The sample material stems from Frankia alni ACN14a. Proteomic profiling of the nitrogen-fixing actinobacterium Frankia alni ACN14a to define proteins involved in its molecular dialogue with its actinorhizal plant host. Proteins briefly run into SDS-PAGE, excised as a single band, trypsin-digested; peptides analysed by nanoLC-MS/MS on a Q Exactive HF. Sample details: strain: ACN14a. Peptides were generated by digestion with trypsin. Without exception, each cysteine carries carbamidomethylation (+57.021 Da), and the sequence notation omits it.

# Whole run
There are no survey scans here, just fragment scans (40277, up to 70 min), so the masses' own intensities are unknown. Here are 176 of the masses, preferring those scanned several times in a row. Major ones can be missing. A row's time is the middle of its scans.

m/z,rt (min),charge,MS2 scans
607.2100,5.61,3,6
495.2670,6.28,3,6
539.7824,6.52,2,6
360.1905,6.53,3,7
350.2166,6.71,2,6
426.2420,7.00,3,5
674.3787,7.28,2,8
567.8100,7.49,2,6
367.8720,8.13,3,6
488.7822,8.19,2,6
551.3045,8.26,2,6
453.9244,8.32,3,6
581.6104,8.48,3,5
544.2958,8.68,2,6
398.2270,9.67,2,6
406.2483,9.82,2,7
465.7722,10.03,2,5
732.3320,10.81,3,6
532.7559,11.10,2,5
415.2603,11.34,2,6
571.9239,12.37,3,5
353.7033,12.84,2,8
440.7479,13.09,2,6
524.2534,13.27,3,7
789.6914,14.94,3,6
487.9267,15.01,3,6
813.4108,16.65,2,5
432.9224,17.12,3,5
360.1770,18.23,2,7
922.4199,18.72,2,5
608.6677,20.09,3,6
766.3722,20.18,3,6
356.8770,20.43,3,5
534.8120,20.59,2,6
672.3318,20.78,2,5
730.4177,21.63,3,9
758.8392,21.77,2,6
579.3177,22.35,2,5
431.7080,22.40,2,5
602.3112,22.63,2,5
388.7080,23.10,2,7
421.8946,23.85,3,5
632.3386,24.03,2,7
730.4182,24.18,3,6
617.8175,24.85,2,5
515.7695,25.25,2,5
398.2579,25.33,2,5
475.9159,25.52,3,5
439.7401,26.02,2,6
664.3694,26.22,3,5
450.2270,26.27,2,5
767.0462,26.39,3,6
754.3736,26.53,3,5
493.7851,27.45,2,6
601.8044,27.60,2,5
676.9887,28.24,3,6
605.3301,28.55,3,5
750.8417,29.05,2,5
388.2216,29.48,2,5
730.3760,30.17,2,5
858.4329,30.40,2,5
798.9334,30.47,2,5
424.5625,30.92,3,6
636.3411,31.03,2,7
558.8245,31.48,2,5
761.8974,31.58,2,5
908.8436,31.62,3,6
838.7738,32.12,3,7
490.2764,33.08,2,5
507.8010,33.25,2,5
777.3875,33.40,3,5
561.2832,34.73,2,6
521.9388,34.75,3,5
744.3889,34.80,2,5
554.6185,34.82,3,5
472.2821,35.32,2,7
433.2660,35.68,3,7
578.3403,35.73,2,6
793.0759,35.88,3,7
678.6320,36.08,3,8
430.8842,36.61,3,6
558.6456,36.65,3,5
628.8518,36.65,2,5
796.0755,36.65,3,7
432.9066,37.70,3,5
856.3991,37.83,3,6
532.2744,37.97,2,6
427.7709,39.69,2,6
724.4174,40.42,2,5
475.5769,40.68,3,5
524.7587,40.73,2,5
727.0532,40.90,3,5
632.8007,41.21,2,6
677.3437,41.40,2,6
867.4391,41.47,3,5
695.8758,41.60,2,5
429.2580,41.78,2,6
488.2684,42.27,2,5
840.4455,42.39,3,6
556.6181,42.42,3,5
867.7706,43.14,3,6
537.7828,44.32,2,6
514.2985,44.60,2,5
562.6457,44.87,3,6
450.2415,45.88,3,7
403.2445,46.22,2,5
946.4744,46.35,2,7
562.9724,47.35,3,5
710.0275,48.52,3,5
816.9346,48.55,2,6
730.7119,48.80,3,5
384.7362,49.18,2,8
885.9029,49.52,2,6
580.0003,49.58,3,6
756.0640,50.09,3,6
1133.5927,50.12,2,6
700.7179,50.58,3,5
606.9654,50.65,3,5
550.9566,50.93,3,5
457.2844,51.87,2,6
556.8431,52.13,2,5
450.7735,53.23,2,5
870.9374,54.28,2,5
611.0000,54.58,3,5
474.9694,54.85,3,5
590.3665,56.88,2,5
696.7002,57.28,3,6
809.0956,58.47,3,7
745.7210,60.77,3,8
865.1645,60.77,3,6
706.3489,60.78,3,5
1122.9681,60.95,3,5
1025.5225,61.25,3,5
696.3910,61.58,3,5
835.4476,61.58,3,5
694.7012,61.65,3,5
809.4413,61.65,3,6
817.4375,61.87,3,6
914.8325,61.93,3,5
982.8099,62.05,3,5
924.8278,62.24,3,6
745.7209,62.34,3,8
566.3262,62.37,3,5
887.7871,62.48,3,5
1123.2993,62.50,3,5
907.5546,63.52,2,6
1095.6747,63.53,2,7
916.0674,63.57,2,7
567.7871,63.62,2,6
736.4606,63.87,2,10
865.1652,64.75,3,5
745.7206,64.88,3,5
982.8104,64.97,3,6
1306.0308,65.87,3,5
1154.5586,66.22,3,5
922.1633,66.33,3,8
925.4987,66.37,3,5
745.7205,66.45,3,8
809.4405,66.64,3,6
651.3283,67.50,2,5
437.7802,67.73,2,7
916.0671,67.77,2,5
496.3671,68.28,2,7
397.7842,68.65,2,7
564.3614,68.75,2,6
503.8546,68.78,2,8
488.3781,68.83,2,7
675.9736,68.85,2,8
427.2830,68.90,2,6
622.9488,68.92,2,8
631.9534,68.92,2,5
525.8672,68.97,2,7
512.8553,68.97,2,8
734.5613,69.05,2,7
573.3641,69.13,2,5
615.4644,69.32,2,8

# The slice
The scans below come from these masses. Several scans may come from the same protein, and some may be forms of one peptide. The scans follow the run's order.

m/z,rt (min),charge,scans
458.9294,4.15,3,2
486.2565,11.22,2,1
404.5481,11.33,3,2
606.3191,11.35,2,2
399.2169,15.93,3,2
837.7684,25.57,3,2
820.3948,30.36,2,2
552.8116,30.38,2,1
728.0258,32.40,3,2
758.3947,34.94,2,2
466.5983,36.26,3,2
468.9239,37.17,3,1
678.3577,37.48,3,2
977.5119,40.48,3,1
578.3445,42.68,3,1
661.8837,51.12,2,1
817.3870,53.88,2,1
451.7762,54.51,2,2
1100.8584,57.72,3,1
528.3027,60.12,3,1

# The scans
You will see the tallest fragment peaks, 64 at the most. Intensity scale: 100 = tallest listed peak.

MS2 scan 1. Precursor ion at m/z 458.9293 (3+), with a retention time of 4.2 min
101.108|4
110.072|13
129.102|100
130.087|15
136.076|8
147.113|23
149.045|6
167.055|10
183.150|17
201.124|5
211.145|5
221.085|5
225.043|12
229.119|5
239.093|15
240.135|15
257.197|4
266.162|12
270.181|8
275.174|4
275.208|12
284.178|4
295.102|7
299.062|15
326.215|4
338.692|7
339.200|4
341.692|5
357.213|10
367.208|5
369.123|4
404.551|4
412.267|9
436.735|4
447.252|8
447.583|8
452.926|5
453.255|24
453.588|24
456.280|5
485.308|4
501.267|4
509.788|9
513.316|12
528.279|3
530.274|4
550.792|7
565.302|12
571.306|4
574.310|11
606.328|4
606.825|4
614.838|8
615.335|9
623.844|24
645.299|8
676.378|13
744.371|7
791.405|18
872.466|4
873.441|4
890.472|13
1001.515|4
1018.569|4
Possible sequences: unassigned

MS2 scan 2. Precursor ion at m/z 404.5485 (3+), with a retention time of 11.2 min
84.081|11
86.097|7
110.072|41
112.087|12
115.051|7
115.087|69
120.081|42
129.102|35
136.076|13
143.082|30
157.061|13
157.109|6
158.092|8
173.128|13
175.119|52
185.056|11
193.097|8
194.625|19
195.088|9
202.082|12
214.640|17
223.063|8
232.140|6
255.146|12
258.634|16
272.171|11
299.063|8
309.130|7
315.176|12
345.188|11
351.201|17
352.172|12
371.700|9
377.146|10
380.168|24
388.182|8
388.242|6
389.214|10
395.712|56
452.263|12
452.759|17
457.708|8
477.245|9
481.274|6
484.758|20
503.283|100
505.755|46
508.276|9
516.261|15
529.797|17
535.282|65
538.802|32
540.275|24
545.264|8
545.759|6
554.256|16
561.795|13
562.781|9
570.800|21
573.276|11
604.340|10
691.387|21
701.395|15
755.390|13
Possible sequences:
1. AATGRPAAPM[Oxidation]PR: 99%
Protein: Esterase (FRAAL3585, Q0RJT2)
Marked peaks: 175.119 -> y1+ | 272.171 -> y2+ | 516.261 -> y4+ | 258.634 -> y4++ | 755.390 -> y7+ | 484.758 -> y9++ | 535.282 -> y10++ | 570.800 -> y11++ | 143.082 -> b2+ | 157.109 -> y1-H2O+ | 158.092 -> y1-NH3+ | 255.146 -> y2-NH3+ | 452.263 -> y4-CH4SO+ | 691.387 -> y7-CH4SO+ | 452.759 -> y9-CH4SO++ | 503.283 -> y10-CH4SO++ | 538.802 -> y11-CH4SO++ | 561.795 -> y11-H2O++ | 115.087 -> a2+ | 315.176 -> TGR internal | 112.087 -> Imm-R-NH3

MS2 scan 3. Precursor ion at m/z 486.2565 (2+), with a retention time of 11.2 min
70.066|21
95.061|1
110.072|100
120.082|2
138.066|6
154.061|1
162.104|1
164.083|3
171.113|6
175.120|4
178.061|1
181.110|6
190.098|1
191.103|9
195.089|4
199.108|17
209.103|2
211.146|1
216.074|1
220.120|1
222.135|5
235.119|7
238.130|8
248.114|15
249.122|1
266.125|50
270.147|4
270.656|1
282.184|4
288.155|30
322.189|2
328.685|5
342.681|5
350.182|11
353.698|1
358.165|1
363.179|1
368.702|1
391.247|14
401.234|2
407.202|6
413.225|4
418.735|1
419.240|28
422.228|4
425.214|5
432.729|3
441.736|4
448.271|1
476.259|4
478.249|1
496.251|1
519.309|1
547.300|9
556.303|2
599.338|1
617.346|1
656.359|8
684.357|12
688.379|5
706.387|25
Possible sequences:
1. AGHPLAHPTA: 99%
Protein: Esterase (FRAAL3585, Q0RJT2)
Marked peaks: 191.103 -> y2+ | 288.155 -> y3+ | 425.214 -> y4+ | 496.251 -> y5+ | 706.387 -> y7+ | 353.698 -> y7++ | 422.228 -> y8++ | 266.125 -> b3+ | 363.179 -> b4+ | 476.259 -> b5+ | 547.300 -> b6+ | 684.357 -> b7+ | 342.681 -> b7++ | 441.736 -> b9++ | 270.147 -> y3-H2O+ | 407.202 -> y4-H2O+ | 688.379 -> y7-H2O+ | 413.225 -> y8-H2O++ | 248.114 -> b3-H2O+ | 432.729 -> b9-H2O++ | 238.130 -> a3+ | 656.359 -> a7+ | 171.113 -> PT-CO internal | 181.110 -> AH-CO internal | 195.089 -> GH internal | 199.108 -> PT internal | 209.103 -> AH internal | 211.146 -> PL internal | 235.119 -> HP internal | 322.189 -> LAH internal | 419.240 -> HPLA internal | 70.066 -> Imm-P | 110.072 -> Imm-H

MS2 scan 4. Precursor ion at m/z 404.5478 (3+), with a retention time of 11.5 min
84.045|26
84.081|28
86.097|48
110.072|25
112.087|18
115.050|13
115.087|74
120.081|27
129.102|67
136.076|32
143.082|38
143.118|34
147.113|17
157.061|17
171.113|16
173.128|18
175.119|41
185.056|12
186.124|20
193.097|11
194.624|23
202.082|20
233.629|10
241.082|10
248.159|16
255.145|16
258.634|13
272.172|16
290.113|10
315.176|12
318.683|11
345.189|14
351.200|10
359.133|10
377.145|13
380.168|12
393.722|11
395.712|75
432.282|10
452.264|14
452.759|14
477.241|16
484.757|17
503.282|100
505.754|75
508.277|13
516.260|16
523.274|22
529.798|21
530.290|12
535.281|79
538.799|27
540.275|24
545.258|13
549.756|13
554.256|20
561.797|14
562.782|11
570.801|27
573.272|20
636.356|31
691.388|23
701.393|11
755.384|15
Same precursor as scan 2 and at about the same time. Recurring here: that scan's y1+, y2+, y4+, y4++, y7+, y9++, y10++ and y11++.
Possible sequences:
1. AATGRPAAPM[Oxidation]PR: 99%
Protein: Esterase (FRAAL3585, Q0RJT2)
Marked peaks: 175.119 -> y1+ | 272.172 -> y2+ | 516.260 -> y4+ | 258.634 -> y4++ | 755.384 -> y7+ | 484.757 -> y9++ | 535.281 -> y10++ | 570.801 -> y11++ | 143.082 -> b2+ | 255.145 -> y2-NH3+ | 452.264 -> y4-CH4SO+ | 691.388 -> y7-CH4SO+ | 452.759 -> y9-CH4SO++ | 503.282 -> y10-CH4SO++ | 538.799 -> y11-CH4SO++ | 561.797 -> y11-H2O++ | 115.087 -> a2+ | 315.176 -> TGR internal | 112.087 -> Imm-R-NH3

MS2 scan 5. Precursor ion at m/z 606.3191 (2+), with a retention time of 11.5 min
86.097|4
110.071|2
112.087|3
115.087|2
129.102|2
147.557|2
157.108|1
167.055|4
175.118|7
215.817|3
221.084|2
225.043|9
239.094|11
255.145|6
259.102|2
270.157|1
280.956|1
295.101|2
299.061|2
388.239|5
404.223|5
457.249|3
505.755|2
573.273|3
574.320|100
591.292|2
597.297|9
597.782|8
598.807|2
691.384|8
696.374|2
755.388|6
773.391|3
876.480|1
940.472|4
Possible sequences:
1. AATGRPAAPM[Oxidation]PR: 90%
Protein: Esterase (FRAAL3585, Q0RJT2)
Marked peaks: 175.118 -> y1+ | 755.388 -> y7+ | 457.249 -> b5+ | 696.374 -> b8+ | 940.472 -> b10+ | 157.108 -> y1-H2O+ | 255.145 -> y2-NH3+ | 691.384 -> y7-CH4SO+ | 115.087 -> a2+ | 574.320 -> prec-CH4SO++ | 112.087 -> Imm-R-NH3

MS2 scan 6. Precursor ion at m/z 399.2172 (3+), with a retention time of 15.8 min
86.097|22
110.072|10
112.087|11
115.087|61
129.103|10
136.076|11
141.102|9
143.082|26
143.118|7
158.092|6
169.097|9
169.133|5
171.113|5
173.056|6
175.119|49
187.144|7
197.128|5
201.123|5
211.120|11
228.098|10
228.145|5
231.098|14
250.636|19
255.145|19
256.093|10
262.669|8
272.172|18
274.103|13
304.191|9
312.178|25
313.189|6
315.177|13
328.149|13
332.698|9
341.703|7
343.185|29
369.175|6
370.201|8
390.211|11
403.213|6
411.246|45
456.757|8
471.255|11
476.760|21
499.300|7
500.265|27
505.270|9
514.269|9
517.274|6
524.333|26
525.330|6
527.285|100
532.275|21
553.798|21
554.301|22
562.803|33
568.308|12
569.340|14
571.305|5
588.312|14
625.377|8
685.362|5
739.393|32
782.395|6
Compared with scan 4, this peptide measures about 15.99 Da lighter. Shared peaks include that scan's b2+, y1+ and y2+. Shifted by that mass, divided by the ion's charge: that scan's y4+ to 500.265, y4++ to 250.636, y7+ to 739.393, y9++ to 476.760, y10++ to 527.285.
Possible sequences:
1. AATGRPAAPMPR: 99%
Protein: Esterase (FRAAL3585, Q0RJT2)
Marked peaks: 175.119 -> y1+ | 272.172 -> y2+ | 403.213 -> y3+ | 500.265 -> y4+ | 250.636 -> y4++ | 571.305 -> y5+ | 739.393 -> y7+ | 370.201 -> y7++ | 476.760 -> y9++ | 527.285 -> y10++ | 562.803 -> y11++ | 143.082 -> b2+ | 554.301 -> b6+ | 158.092 -> y1-NH3+ | 255.145 -> y2-NH3+ | 553.798 -> y11-H2O++ | 115.087 -> a2+ | 141.102 -> PA-CO internal | 169.097 -> PA internal | 315.177 -> TGR internal | 112.087 -> Imm-R-NH3

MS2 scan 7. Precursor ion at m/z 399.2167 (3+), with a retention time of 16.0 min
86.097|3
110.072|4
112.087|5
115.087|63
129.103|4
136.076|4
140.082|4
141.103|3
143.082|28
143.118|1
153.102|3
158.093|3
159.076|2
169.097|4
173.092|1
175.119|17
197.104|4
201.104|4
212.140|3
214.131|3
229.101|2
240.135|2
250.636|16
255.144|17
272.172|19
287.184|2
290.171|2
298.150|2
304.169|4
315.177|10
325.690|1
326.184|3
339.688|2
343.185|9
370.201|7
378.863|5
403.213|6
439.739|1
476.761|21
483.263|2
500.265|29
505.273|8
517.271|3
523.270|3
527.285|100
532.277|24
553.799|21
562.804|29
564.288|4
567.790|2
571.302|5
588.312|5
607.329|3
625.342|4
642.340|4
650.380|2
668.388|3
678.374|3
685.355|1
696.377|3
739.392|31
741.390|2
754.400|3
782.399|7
Same precursor as scan 6 and at about the same time. The peaks in common include that scan's y4+, y4++, y5+, y7+, y7++, y9++, y10++ and y11++.
Possible sequences:
1. AATGRPAAPMPR: 99%
Protein: Esterase (FRAAL3585, Q0RJT2)
Marked peaks: 175.119 -> y1+ | 272.172 -> y2+ | 403.213 -> y3+ | 500.265 -> y4+ | 250.636 -> y4++ | 571.302 -> y5+ | 642.340 -> y6+ | 739.392 -> y7+ | 370.201 -> y7++ | 476.761 -> y9++ | 527.285 -> y10++ | 562.804 -> y11++ | 143.082 -> b2+ | 625.342 -> b7+ | 696.377 -> b8+ | 158.093 -> y1-NH3+ | 255.144 -> y2-NH3+ | 439.739 -> y8-NH3++ | 553.799 -> y11-H2O++ | 607.329 -> b7-H2O+ | 304.169 -> b7-H2O++ | 678.374 -> b8-H2O+ | 339.688 -> b8-H2O++ | 115.087 -> a2+ | 668.388 -> a8+ | 141.103 -> PA-CO internal | 159.076 -> TG internal | 169.097 -> PA internal | 173.092 -> AT internal | 201.104 -> PM-CO internal | 214.131 -> GR internal | 229.101 -> PM internal | 240.135 -> PAA internal | 315.177 -> TGR internal | 112.087 -> Imm-R-NH3

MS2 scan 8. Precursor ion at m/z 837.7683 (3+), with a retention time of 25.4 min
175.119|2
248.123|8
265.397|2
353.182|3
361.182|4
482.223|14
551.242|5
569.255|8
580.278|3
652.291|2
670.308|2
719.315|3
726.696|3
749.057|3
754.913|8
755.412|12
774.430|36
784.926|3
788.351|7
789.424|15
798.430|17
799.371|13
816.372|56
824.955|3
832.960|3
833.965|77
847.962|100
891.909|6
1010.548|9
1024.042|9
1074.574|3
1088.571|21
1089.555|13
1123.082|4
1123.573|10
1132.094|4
Possible sequences: no reliable match

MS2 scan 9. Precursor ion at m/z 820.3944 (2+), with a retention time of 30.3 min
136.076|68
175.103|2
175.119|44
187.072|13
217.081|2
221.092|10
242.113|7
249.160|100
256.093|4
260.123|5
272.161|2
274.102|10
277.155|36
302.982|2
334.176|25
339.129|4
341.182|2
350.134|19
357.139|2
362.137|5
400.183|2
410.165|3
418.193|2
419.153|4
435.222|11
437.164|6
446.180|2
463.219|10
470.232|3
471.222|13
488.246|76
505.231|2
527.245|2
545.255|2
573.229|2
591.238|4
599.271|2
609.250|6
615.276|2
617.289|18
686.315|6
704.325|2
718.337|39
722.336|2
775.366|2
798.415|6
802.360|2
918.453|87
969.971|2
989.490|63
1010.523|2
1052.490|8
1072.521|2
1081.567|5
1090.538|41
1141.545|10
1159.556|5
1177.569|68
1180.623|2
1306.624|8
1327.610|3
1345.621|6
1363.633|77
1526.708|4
Possible sequences:
1. LYGESTAVTTEPTDR: 99%
Protein: Esterase (FRAAL3585, Q0RJT2)
Marked peaks: 175.119 -> y1+ | 488.246 -> y4+ | 617.289 -> y5+ | 718.337 -> y6+ | 918.453 -> y8+ | 989.490 -> y9+ | 1090.538 -> y10+ | 1177.569 -> y11+ | 1306.624 -> y12+ | 1363.633 -> y13+ | 1526.708 -> y14+ | 277.155 -> b2+ | 334.176 -> b3+ | 463.219 -> b4+ | 722.336 -> b7+ | 470.232 -> y4-H2O+ | 471.222 -> y4-NH3+ | 802.360 -> y7-NH3+ | 1072.521 -> y10-H2O+ | 1159.556 -> y11-H2O+ | 1345.621 -> y13-H2O+ | 704.325 -> b7-H2O+ | 249.160 -> a2+ | 435.222 -> a4+ | 187.072 -> GE internal | 217.081 -> ES internal | 221.092 -> YG internal | 242.113 -> STA-H2O internal | 256.093 -> GES-H2O internal | 260.123 -> STA internal | 272.161 -> TAV internal | 274.102 -> GES internal | 350.134 -> YGE internal | 437.164 -> YGES internal | 136.076 -> Imm-Y

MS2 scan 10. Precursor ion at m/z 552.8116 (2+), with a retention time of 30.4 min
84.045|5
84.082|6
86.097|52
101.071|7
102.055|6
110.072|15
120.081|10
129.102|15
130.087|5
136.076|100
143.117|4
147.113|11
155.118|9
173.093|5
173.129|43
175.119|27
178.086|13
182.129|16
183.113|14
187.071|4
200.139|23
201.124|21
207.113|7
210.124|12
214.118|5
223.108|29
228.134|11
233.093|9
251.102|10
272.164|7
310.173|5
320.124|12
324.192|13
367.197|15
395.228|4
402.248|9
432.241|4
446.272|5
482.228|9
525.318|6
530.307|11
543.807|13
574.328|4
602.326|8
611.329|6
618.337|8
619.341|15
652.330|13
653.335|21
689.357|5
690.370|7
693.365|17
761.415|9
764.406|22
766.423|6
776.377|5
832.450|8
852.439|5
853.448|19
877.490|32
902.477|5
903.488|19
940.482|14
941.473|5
Possible sequences:
1. QVLAYQGAVR: 99%
Protein: TetR-family transcriptional regulator (FRAAL0570, Q0RT57)
Marked peaks: 175.119 -> y1+ | 402.248 -> y4+ | 530.307 -> y5+ | 693.365 -> y6+ | 764.406 -> y7+ | 877.490 -> y8+ | 228.134 -> b2+ | 210.124 -> b2-H2O+ | 324.192 -> b3-NH3+ | 395.228 -> b4-NH3+ | 101.071 -> a1+ | 200.139 -> a2+ | 543.807 -> prec-H2O++ | 84.045 -> Imm-Q-NH3 | 86.097 -> Imm-L/I | 136.076 -> Imm-Y

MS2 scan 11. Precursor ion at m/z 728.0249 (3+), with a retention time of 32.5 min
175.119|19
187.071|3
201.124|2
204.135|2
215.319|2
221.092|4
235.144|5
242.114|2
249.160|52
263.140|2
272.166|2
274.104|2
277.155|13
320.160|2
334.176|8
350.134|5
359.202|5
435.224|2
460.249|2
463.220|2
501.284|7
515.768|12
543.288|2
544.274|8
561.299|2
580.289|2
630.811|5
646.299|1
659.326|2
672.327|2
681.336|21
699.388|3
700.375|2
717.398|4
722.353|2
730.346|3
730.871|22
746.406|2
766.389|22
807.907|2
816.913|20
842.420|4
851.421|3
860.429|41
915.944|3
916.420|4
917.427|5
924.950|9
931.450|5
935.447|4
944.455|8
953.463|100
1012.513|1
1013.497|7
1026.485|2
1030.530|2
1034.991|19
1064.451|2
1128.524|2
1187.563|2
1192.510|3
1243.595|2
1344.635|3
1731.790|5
Relative to scan 9, this peptide measures about 542.28 Da heavier. Recurring here: that scan's b2+, b3+, b4+ and y1+. Shifted by that mass: that scan's y4+ to 1030.530 (y9+ here).
Possible sequences:
1. LYGESTAVTTEPTDRTGLDR: 99%
Protein: Esterase (FRAAL3585, Q0RJT2)
Marked peaks: 175.119 -> y1+ | 460.249 -> y4+ | 561.299 -> y5+ | 717.398 -> y6+ | 359.202 -> y6++ | 1030.530 -> y9+ | 515.768 -> y9++ | 580.289 -> y10++ | 630.811 -> y11++ | 681.336 -> y12++ | 730.871 -> y13++ | 766.389 -> y14++ | 816.913 -> y15++ | 860.429 -> y16++ | 924.950 -> y17++ | 953.463 -> y18++ | 1034.991 -> y19++ | 277.155 -> b2+ | 334.176 -> b3+ | 463.220 -> b4+ | 543.288 -> y5-H2O+ | 544.274 -> y5-NH3+ | 699.388 -> y6-H2O+ | 700.375 -> y6-NH3+ | 1012.513 -> y9-H2O+ | 1013.497 -> y9-NH3+ | 1243.595 -> y11-NH3+ | 1344.635 -> y12-NH3+ | 672.327 -> y12-H2O++ | 807.907 -> y15-H2O++ | 851.421 -> y16-H2O++ | 915.944 -> y17-H2O++ | 944.455 -> y18-H2O++ | 1026.485 -> y19-NH3++ | 249.160 -> a2+ | 435.224 -> a4+ | 722.353 -> prec-NH3+++ | 187.071 -> GE internal | 201.124 -> VT internal | 221.092 -> YG internal | 274.104 -> GES internal | 350.134 -> YGE internal

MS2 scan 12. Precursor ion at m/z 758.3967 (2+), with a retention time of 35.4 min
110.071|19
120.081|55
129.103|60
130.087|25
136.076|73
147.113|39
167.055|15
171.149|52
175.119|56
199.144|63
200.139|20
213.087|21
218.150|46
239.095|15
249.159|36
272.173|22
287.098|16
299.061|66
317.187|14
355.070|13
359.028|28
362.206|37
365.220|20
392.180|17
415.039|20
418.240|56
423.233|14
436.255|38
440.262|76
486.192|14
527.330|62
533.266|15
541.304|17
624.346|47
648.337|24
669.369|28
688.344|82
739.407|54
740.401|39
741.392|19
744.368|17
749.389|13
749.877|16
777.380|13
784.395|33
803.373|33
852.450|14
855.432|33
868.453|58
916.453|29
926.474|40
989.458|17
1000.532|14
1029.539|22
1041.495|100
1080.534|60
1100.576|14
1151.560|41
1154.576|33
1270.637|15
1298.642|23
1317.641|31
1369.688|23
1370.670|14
Possible sequences:
1. VVYIDAADQTPPAR: 99%
Protein: Uncharacterized protein (FRAAL4498, Q0RH91)
Marked peaks: 175.119 -> y1+ | 440.262 -> y4+ | 541.304 -> y5+ | 669.369 -> y6+ | 784.395 -> y7+ | 855.432 -> y8+ | 926.474 -> y9+ | 1041.495 -> y10+ | 1154.576 -> y11+ | 1317.641 -> y12+ | 199.144 -> b2+ | 362.206 -> b3+ | 1270.637 -> b12+ | 423.233 -> y4-NH3+ | 171.149 -> a2+ | 749.389 -> prec-H2O++ | 749.877 -> prec-NH3++ | 392.180 -> YID internal | 136.076 -> Imm-Y
Likely also present: RLTGVPDEPDAFAK (2+), giving 147.113 -> y1+ | 218.150 -> y2+ | 365.220 -> y3+ | 436.255 -> y4+ | 527.330 -> b5+ | 648.337 -> y6+ | 739.407 -> b7+ | 777.380 -> y7+ | 868.453 -> b8+ | 989.458 -> y9+ | 1080.534 -> b10+ | 1298.642 -> b12+

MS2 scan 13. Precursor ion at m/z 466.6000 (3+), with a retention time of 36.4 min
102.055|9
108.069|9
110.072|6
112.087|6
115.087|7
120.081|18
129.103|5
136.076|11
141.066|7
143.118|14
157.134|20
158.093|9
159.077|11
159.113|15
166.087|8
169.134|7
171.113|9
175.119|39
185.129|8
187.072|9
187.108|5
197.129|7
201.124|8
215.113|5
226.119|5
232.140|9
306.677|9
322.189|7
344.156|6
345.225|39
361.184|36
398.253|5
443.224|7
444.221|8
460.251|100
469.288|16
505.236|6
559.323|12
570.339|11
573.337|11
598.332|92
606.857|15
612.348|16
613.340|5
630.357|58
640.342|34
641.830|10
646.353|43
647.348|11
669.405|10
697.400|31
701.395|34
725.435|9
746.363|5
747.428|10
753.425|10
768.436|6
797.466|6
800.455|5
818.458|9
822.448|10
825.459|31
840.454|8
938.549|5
Possible sequences:
1. RLGAAEVAGIVGER: 99%
Protein: LarA-like N-terminal domain-containing protein (FRAAL3757, Q0RJB2)
Marked peaks: 175.119 -> y1+ | 361.184 -> y3+ | 460.251 -> y4+ | 573.337 -> y5+ | 630.357 -> y6+ | 701.395 -> y7+ | 398.253 -> b4+ | 469.288 -> b5+ | 598.332 -> b6+ | 697.400 -> b7+ | 768.436 -> b8+ | 825.459 -> b9+ | 938.549 -> b10+ | 612.348 -> b13++ | 158.093 -> y1-NH3+ | 344.156 -> y3-NH3+ | 443.224 -> y4-NH3+ | 306.677 -> y6-H2O++ | 570.339 -> a6+ | 669.405 -> a7+ | 797.466 -> a9+ | 143.118 -> LG-CO internal | 159.077 -> GE-CO internal | 171.113 -> LG internal | 187.072 -> GE internal | 102.055 -> Imm-E | 112.087 -> Imm-R-NH3

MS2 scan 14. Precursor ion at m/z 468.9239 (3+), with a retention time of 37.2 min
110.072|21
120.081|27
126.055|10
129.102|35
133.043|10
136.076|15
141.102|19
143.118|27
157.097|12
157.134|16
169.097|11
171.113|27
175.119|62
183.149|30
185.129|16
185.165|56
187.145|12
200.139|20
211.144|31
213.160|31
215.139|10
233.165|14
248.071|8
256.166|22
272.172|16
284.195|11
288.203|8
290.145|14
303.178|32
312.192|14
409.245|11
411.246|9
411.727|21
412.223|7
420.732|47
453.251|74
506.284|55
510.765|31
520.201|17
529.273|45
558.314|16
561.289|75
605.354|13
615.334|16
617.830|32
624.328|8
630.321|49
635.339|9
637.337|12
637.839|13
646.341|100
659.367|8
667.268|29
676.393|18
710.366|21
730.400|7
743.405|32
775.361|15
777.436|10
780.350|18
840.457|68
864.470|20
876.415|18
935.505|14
Possible sequences:
1. LGLTDSAATPFRR: 99%
Protein: ABC transporter, ATP-binding subunit (FRAAL4568, Q0RH24)
Marked peaks: 175.119 -> y1+ | 676.393 -> y5+ | 453.251 -> y8++ | 510.765 -> y9++ | 561.289 -> y10++ | 617.830 -> y11++ | 412.223 -> y11+++ | 646.341 -> y12++ | 171.113 -> b2+ | 284.195 -> b3+ | 558.314 -> y4-NH3+ | 659.367 -> y5-NH3+ | 730.400 -> y6-NH3+ | 637.337 -> y12-H2O++ | 143.118 -> a2+ | 120.081 -> Imm-F | 637.839 -> y12-H2O++ M+1

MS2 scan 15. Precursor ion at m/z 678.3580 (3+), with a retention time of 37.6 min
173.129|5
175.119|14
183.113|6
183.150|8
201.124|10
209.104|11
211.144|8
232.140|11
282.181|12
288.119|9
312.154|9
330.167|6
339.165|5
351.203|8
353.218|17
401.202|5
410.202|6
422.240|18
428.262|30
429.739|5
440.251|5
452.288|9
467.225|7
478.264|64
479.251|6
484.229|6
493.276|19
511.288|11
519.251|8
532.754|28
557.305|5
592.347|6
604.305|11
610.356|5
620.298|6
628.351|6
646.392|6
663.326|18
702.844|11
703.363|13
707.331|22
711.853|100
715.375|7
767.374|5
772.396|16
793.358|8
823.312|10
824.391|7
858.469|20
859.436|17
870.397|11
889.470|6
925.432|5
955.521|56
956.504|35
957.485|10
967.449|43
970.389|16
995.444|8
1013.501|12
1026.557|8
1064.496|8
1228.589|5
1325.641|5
Possible sequences: unidentified
Some peaks fit a peptide that may have been co-isolated: SAPLAAVPPGSAGPSGSAEPGVR (3+), giving 175.119 -> y1+ | 428.262 -> y4+ | 440.251 -> b5+ | 511.288 -> b6+ | 557.305 -> y5+ | 610.356 -> b7+ | 715.375 -> y7+ | 772.396 -> y8+ | 1013.501 -> y11+ | 1228.589 -> y14+ | 1325.641 -> y15+

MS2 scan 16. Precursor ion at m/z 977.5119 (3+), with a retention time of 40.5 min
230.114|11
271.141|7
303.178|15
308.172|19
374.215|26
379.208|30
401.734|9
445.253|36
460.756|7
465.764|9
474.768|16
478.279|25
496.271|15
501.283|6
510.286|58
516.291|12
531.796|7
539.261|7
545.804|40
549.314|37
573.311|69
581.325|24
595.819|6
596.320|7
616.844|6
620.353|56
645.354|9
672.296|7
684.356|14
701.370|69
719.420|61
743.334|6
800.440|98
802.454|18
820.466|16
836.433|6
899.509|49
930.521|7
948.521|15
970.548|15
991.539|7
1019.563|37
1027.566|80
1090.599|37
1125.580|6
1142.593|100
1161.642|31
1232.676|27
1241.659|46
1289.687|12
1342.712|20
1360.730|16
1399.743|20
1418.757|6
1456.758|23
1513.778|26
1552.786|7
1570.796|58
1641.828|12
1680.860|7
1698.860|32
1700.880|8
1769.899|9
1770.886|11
Possible sequences:
1. AVHAVAAVTQAAAAGAGGGGTVDGAVVQGAAAQR: 99%
Protein: LarA-like N-terminal domain-containing protein (FRAAL3757, Q0RJB2)
Marked peaks: 303.178 -> y2+ | 374.215 -> y3+ | 445.253 -> y4+ | 516.291 -> y5+ | 573.311 -> y6+ | 701.370 -> y7+ | 800.440 -> y8+ | 899.509 -> y9+ | 970.548 -> y10+ | 1027.566 -> y11+ | 1142.593 -> y12+ | 1241.659 -> y13+ | 1342.712 -> y14+ | 1399.743 -> y15+ | 1456.758 -> y16+ | 1513.778 -> y17+ | 1570.796 -> y18+ | 1641.828 -> y19+ | 1698.860 -> y20+ | 1769.899 -> y21+ | 308.172 -> b3+ | 379.208 -> b4+ | 478.279 -> b5+ | 549.314 -> b6+ | 620.353 -> b7+ | 719.420 -> b8+ | 820.466 -> b9+ | 948.521 -> b10+ | 474.768 -> b10++ | 1019.563 -> b11+ | 510.286 -> b11++ | 1090.599 -> b12+ | 545.804 -> b12++ | 1161.642 -> b13+ | 581.325 -> b13++ | 1232.676 -> b14+ | 616.844 -> b14++ | 1289.687 -> b15+ | 645.354 -> b15++ | 1360.730 -> b16+ | 1125.580 -> y12-NH3+ | 1552.786 -> y18-H2O+ | 1680.860 -> y20-H2O+ | 802.454 -> b9-H2O+ | 401.734 -> b9-H2O++ | 930.521 -> b10-H2O+ | 465.764 -> b10-H2O++ | 501.283 -> b11-H2O++ | 836.433 -> b21-H2O++ | 230.114 -> TQ internal | 271.141 -> QAA internal

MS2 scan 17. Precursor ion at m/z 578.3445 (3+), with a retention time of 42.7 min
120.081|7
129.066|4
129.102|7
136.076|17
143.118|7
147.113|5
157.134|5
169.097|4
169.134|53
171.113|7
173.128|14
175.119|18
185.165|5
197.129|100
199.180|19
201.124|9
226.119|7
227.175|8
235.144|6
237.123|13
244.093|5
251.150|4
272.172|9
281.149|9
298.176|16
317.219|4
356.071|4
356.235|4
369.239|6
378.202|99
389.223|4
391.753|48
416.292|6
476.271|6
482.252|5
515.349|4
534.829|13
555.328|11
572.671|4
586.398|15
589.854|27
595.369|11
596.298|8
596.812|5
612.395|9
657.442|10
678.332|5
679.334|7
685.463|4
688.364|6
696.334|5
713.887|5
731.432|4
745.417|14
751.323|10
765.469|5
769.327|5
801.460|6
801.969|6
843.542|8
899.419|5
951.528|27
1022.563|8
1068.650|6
Possible sequences:
1. ILGRDPIADAVALRPR: 99%
Protein: ABC transporter, ATP-binding subunit (FRAAL4568, Q0RH24)
Marked peaks: 175.119 -> y1+ | 272.172 -> y2+ | 612.395 -> y5+ | 356.235 -> y6++ | 391.753 -> y7++ | 589.854 -> y11++ | 227.175 -> b2+ | 555.328 -> b5+ | 765.469 -> b7+ | 951.528 -> b9+ | 476.271 -> b9++ | 1022.563 -> b10+ | 731.432 -> b14++ | 595.369 -> y5-NH3+ | 745.417 -> y14-NH3++ | 801.460 -> y15-H2O++ | 199.180 -> a2+ | 572.671 -> prec-NH3+++

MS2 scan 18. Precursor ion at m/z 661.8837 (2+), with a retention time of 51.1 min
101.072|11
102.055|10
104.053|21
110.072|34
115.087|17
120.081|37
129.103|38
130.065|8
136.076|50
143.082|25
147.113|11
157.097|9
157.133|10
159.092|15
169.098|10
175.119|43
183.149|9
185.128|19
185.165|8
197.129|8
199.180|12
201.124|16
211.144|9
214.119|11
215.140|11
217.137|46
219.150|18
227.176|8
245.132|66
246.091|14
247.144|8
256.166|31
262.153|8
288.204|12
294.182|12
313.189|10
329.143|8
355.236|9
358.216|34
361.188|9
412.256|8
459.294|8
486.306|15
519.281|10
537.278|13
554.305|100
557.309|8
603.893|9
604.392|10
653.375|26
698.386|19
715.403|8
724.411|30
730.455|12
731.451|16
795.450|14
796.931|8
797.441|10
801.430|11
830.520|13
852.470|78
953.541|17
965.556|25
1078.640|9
Possible sequences:
1. MILLGAAVPPQGR: 99%
Protein: Esterase (FRAAL3585, Q0RJT2)
Marked peaks: 175.119 -> y1+ | 554.305 -> y5+ | 653.375 -> y6+ | 724.411 -> y7+ | 795.450 -> y8+ | 852.470 -> y9+ | 965.556 -> y10+ | 1078.640 -> y11+ | 245.132 -> b2+ | 358.216 -> b3+ | 537.278 -> y5-NH3+ | 217.137 -> a2+ | 115.087 -> AA-CO internal | 143.082 -> AA internal | 197.129 -> VP internal | 199.180 -> IL-CO internal | 227.176 -> IL internal | 294.182 -> VPP internal | 313.189 -> LGAA internal | 355.236 -> LLGA internal | 101.072 -> Imm-Q | 104.053 -> Imm-M

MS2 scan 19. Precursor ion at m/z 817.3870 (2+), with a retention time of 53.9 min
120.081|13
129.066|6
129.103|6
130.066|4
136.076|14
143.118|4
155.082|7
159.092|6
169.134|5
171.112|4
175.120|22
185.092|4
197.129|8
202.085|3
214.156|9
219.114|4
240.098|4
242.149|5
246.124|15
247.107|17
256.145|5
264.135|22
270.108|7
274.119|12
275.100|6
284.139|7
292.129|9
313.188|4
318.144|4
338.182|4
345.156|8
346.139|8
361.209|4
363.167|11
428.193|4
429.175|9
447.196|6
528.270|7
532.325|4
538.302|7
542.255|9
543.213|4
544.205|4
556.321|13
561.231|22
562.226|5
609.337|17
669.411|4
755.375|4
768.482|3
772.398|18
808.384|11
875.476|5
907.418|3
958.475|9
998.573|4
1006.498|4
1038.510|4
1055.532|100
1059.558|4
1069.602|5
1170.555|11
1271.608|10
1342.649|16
Possible sequences:
1. QYATDPWYASLYR: 99%
Protein: LarA-like N-terminal domain-containing protein (FRAAL3757, Q0RJB2)
Marked peaks: 175.120 -> y1+ | 338.182 -> y2+ | 538.302 -> y4+ | 609.337 -> y5+ | 772.398 -> y6+ | 958.475 -> y7+ | 1055.532 -> y8+ | 528.270 -> y8++ | 1170.555 -> y9+ | 1271.608 -> y10+ | 1342.649 -> y11+ | 292.129 -> b2+ | 363.167 -> b3+ | 755.375 -> y6-NH3+ | 1038.510 -> y8-NH3+ | 274.119 -> b2-H2O+ | 275.100 -> b2-NH3+ | 345.156 -> b3-H2O+ | 346.139 -> b3-NH3+ | 561.231 -> b5-H2O+ | 264.135 -> a2+ | 808.384 -> prec-H2O++ | 256.145 -> PW-CO internal | 284.139 -> PW internal | 562.226 -> DPWY internal | 136.076 -> Imm-Y | 159.092 -> Imm-W

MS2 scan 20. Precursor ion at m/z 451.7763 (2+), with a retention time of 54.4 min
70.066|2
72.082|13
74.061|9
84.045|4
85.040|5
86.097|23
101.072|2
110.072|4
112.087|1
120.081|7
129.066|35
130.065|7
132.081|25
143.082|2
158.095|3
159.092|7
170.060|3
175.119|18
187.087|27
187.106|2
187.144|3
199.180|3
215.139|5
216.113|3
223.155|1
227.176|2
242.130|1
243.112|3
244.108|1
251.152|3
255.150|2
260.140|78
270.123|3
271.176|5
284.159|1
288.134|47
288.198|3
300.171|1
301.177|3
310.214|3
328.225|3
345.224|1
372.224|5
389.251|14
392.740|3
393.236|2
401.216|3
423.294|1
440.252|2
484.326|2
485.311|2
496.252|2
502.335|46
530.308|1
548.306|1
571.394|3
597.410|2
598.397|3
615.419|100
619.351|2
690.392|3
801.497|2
Possible sequences:
1. TWLLTLR: 99%
Protein: Esterase (FRAAL3585, Q0RJT2)
Marked peaks: 175.119 -> y1+ | 389.251 -> y3+ | 502.335 -> y4+ | 615.419 -> y5+ | 801.497 -> y6+ | 288.134 -> b2+ | 401.216 -> b3+ | 158.095 -> y1-NH3+ | 271.176 -> y2-NH3+ | 372.224 -> y3-NH3+ | 484.326 -> y4-H2O+ | 485.311 -> y4-NH3+ | 597.410 -> y5-H2O+ | 598.397 -> y5-NH3+ | 392.740 -> y6-NH3++ | 270.123 -> b2-H2O+ | 74.061 -> a1+ | 260.140 -> a2+ | 187.144 -> LT-CO internal | 199.180 -> LL-CO internal | 215.139 -> LT internal | 227.176 -> LL internal | 300.171 -> WL internal | 310.214 -> LLT-H2O internal | 328.225 -> LLT internal | 86.097 -> Imm-L/I | 112.087 -> Imm-R-NH3 | 159.092 -> Imm-W

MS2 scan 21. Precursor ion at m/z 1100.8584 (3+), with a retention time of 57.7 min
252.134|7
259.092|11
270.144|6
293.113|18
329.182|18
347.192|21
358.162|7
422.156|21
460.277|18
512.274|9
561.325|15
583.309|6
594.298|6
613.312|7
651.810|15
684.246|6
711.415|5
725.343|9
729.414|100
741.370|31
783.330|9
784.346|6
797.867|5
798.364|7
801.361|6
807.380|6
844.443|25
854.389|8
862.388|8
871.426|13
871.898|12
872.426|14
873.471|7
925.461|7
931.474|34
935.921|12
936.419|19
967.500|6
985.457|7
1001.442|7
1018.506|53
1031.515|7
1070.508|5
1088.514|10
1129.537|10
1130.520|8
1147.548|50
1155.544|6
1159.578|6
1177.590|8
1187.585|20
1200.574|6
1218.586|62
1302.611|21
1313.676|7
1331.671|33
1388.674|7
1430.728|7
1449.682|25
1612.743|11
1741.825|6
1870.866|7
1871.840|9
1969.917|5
Possible sequences:
1. FSQLHQPSYVDFYEEVLAESSDPATIEAK: 99%
Protein: LarA-like N-terminal domain-containing protein (FRAAL3757, Q0RJB2)
Marked peaks: 347.192 -> y3+ | 460.277 -> y4+ | 561.325 -> y5+ | 729.414 -> y7+ | 844.443 -> y8+ | 931.474 -> y9+ | 1018.506 -> y10+ | 1147.548 -> y11+ | 1218.586 -> y12+ | 1331.671 -> y13+ | 1430.728 -> y14+ | 613.312 -> b5+ | 741.370 -> b6+ | 925.461 -> b8+ | 1088.514 -> b9+ | 1187.585 -> b10+ | 594.298 -> b10++ | 1302.611 -> b11+ | 651.810 -> b11++ | 1449.682 -> b12+ | 725.343 -> b12++ | 1612.743 -> b13+ | 935.921 -> b15++ | 985.457 -> b16++ | 329.182 -> y3-H2O+ | 1129.537 -> y11-H2O+ | 1130.520 -> y11-NH3+ | 1200.574 -> y12-H2O+ | 1070.508 -> b9-H2O+ | 797.867 -> b13-H2O++ | 798.364 -> b13-NH3++ | 862.388 -> b14-H2O++ | 252.134 -> PAT-H2O internal | 259.092 -> EE internal | 270.144 -> PAT internal | 293.113 -> YE internal | 358.162 -> EEV internal | 422.156 -> YEE internal | 512.274 -> PATIE internal | 583.309 -> PATIEA internal | 936.419 -> b15++ M+1

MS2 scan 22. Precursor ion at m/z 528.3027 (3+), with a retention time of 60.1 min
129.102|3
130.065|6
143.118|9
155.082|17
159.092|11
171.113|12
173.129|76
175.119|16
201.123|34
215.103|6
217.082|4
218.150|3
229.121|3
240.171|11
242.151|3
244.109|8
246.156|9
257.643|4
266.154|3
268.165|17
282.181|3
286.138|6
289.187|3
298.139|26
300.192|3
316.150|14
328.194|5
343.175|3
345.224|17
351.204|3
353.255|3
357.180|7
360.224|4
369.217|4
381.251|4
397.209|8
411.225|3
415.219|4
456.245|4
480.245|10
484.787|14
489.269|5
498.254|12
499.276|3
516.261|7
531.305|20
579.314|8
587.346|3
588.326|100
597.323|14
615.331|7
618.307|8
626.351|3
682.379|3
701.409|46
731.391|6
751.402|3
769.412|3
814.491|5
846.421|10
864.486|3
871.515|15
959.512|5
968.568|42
Possible sequences:
1. SIVDTVPGILGWVAR: 99%
Protein: Esterase (FRAAL3585, Q0RJT2)
Marked peaks: 175.119 -> y1+ | 246.156 -> y2+ | 345.224 -> y3+ | 531.305 -> y4+ | 266.154 -> y4++ | 588.326 -> y5+ | 701.409 -> y6+ | 351.204 -> y6++ | 814.491 -> y7+ | 871.515 -> y8+ | 968.568 -> y9+ | 484.787 -> y9++ | 201.123 -> b2+ | 300.192 -> b3+ | 415.219 -> b4+ | 516.261 -> b5+ | 615.331 -> b6+ | 769.412 -> b8+ | 257.643 -> y4-NH3++ | 282.181 -> b3-H2O+ | 397.209 -> b4-H2O+ | 498.254 -> b5-H2O+ | 597.323 -> b6-H2O+ | 751.402 -> b8-H2O+ | 864.486 -> b9-H2O+ | 173.129 -> a2+ | 143.118 -> GI-CO internal | 155.082 -> PG internal | 171.113 -> GI internal | 215.103 -> VD internal | 217.082 -> DT internal | 244.109 -> GW internal | 268.165 -> PGI internal | 298.139 -> VDT-H2O internal | 316.150 -> VDT internal | 343.175 -> GWV internal | 381.251 -> PGIL internal | 159.092 -> Imm-W

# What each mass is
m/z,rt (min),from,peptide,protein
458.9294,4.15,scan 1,unlabelled,-
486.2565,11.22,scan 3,AGHPLAHPTA,Esterase (Q0RJT2)
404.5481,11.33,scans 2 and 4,AATGRPAAPM[Oxidation]PR,Esterase (Q0RJT2)
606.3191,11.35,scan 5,AATGRPAAPM[Oxidation]PR,Esterase (Q0RJT2)
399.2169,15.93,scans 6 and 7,AATGRPAAPMPR,Esterase (Q0RJT2)
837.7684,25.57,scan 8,unlabelled,-
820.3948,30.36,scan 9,LYGESTAVTTEPTDR,Esterase (Q0RJT2)
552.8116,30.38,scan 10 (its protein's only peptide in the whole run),QVLAYQGAVR,TetR-family transcriptional regulator (Q0RT57) (rests on one peptide)
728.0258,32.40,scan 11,LYGESTAVTTEPTDRTGLDR,Esterase (Q0RJT2)
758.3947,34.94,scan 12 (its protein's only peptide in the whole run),VVYIDAADQTPPAR,Uncharacterized protein (Q0RH91) (rests on one peptide)
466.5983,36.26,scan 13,RLGAAEVAGIVGER,LarA-like N-terminal domain-containing protein (Q0RJB2)
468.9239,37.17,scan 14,LGLTDSAATPFRR,"ABC transporter, ATP-binding subunit (Q0RH24)"
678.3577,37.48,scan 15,unlabelled,-
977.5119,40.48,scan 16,AVHAVAAVTQAAAAGAGGGGTVDGAVVQGAAAQR,LarA-like N-terminal domain-containing protein (Q0RJB2)
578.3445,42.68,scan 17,ILGRDPIADAVALRPR,"ABC transporter, ATP-binding subunit (Q0RH24)"
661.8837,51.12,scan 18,MILLGAAVPPQGR,Esterase (Q0RJT2)
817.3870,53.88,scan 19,QYATDPWYASLYR,LarA-like N-terminal domain-containing protein (Q0RJB2)
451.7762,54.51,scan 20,TWLLTLR,Esterase (Q0RJT2)
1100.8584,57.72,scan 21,FSQLHQPSYVDFYEEVLAESSDPATIEAK,LarA-like N-terminal domain-containing protein (Q0RJB2)
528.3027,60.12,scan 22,SIVDTVPGILGWVAR,Esterase (Q0RJT2)

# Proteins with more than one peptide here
- Scans 2, 3, 4, 5, 6, 7, 9, 11, 18, 20 and 22: 7 peptides of Esterase (FRAAL3585, Q0RJT2). These scans cover residues 93-120, 123-134, 157-176, 181-187 and 234-243 of its 243 residues.
- Scans 13, 16, 19 and 21: 4 peptides of LarA-like N-terminal domain-containing protein (FRAAL3757, Q0RJB2). These scans cover residues 131-144, 218-251, 411-439 and 443-455 of its 534 residues.
- Scans 14 and 17: 2 peptides of ABC transporter, ATP-binding subunit (FRAAL4568, Q0RH24). These scans cover residues 124-139 and 179-191 of its 367 residues.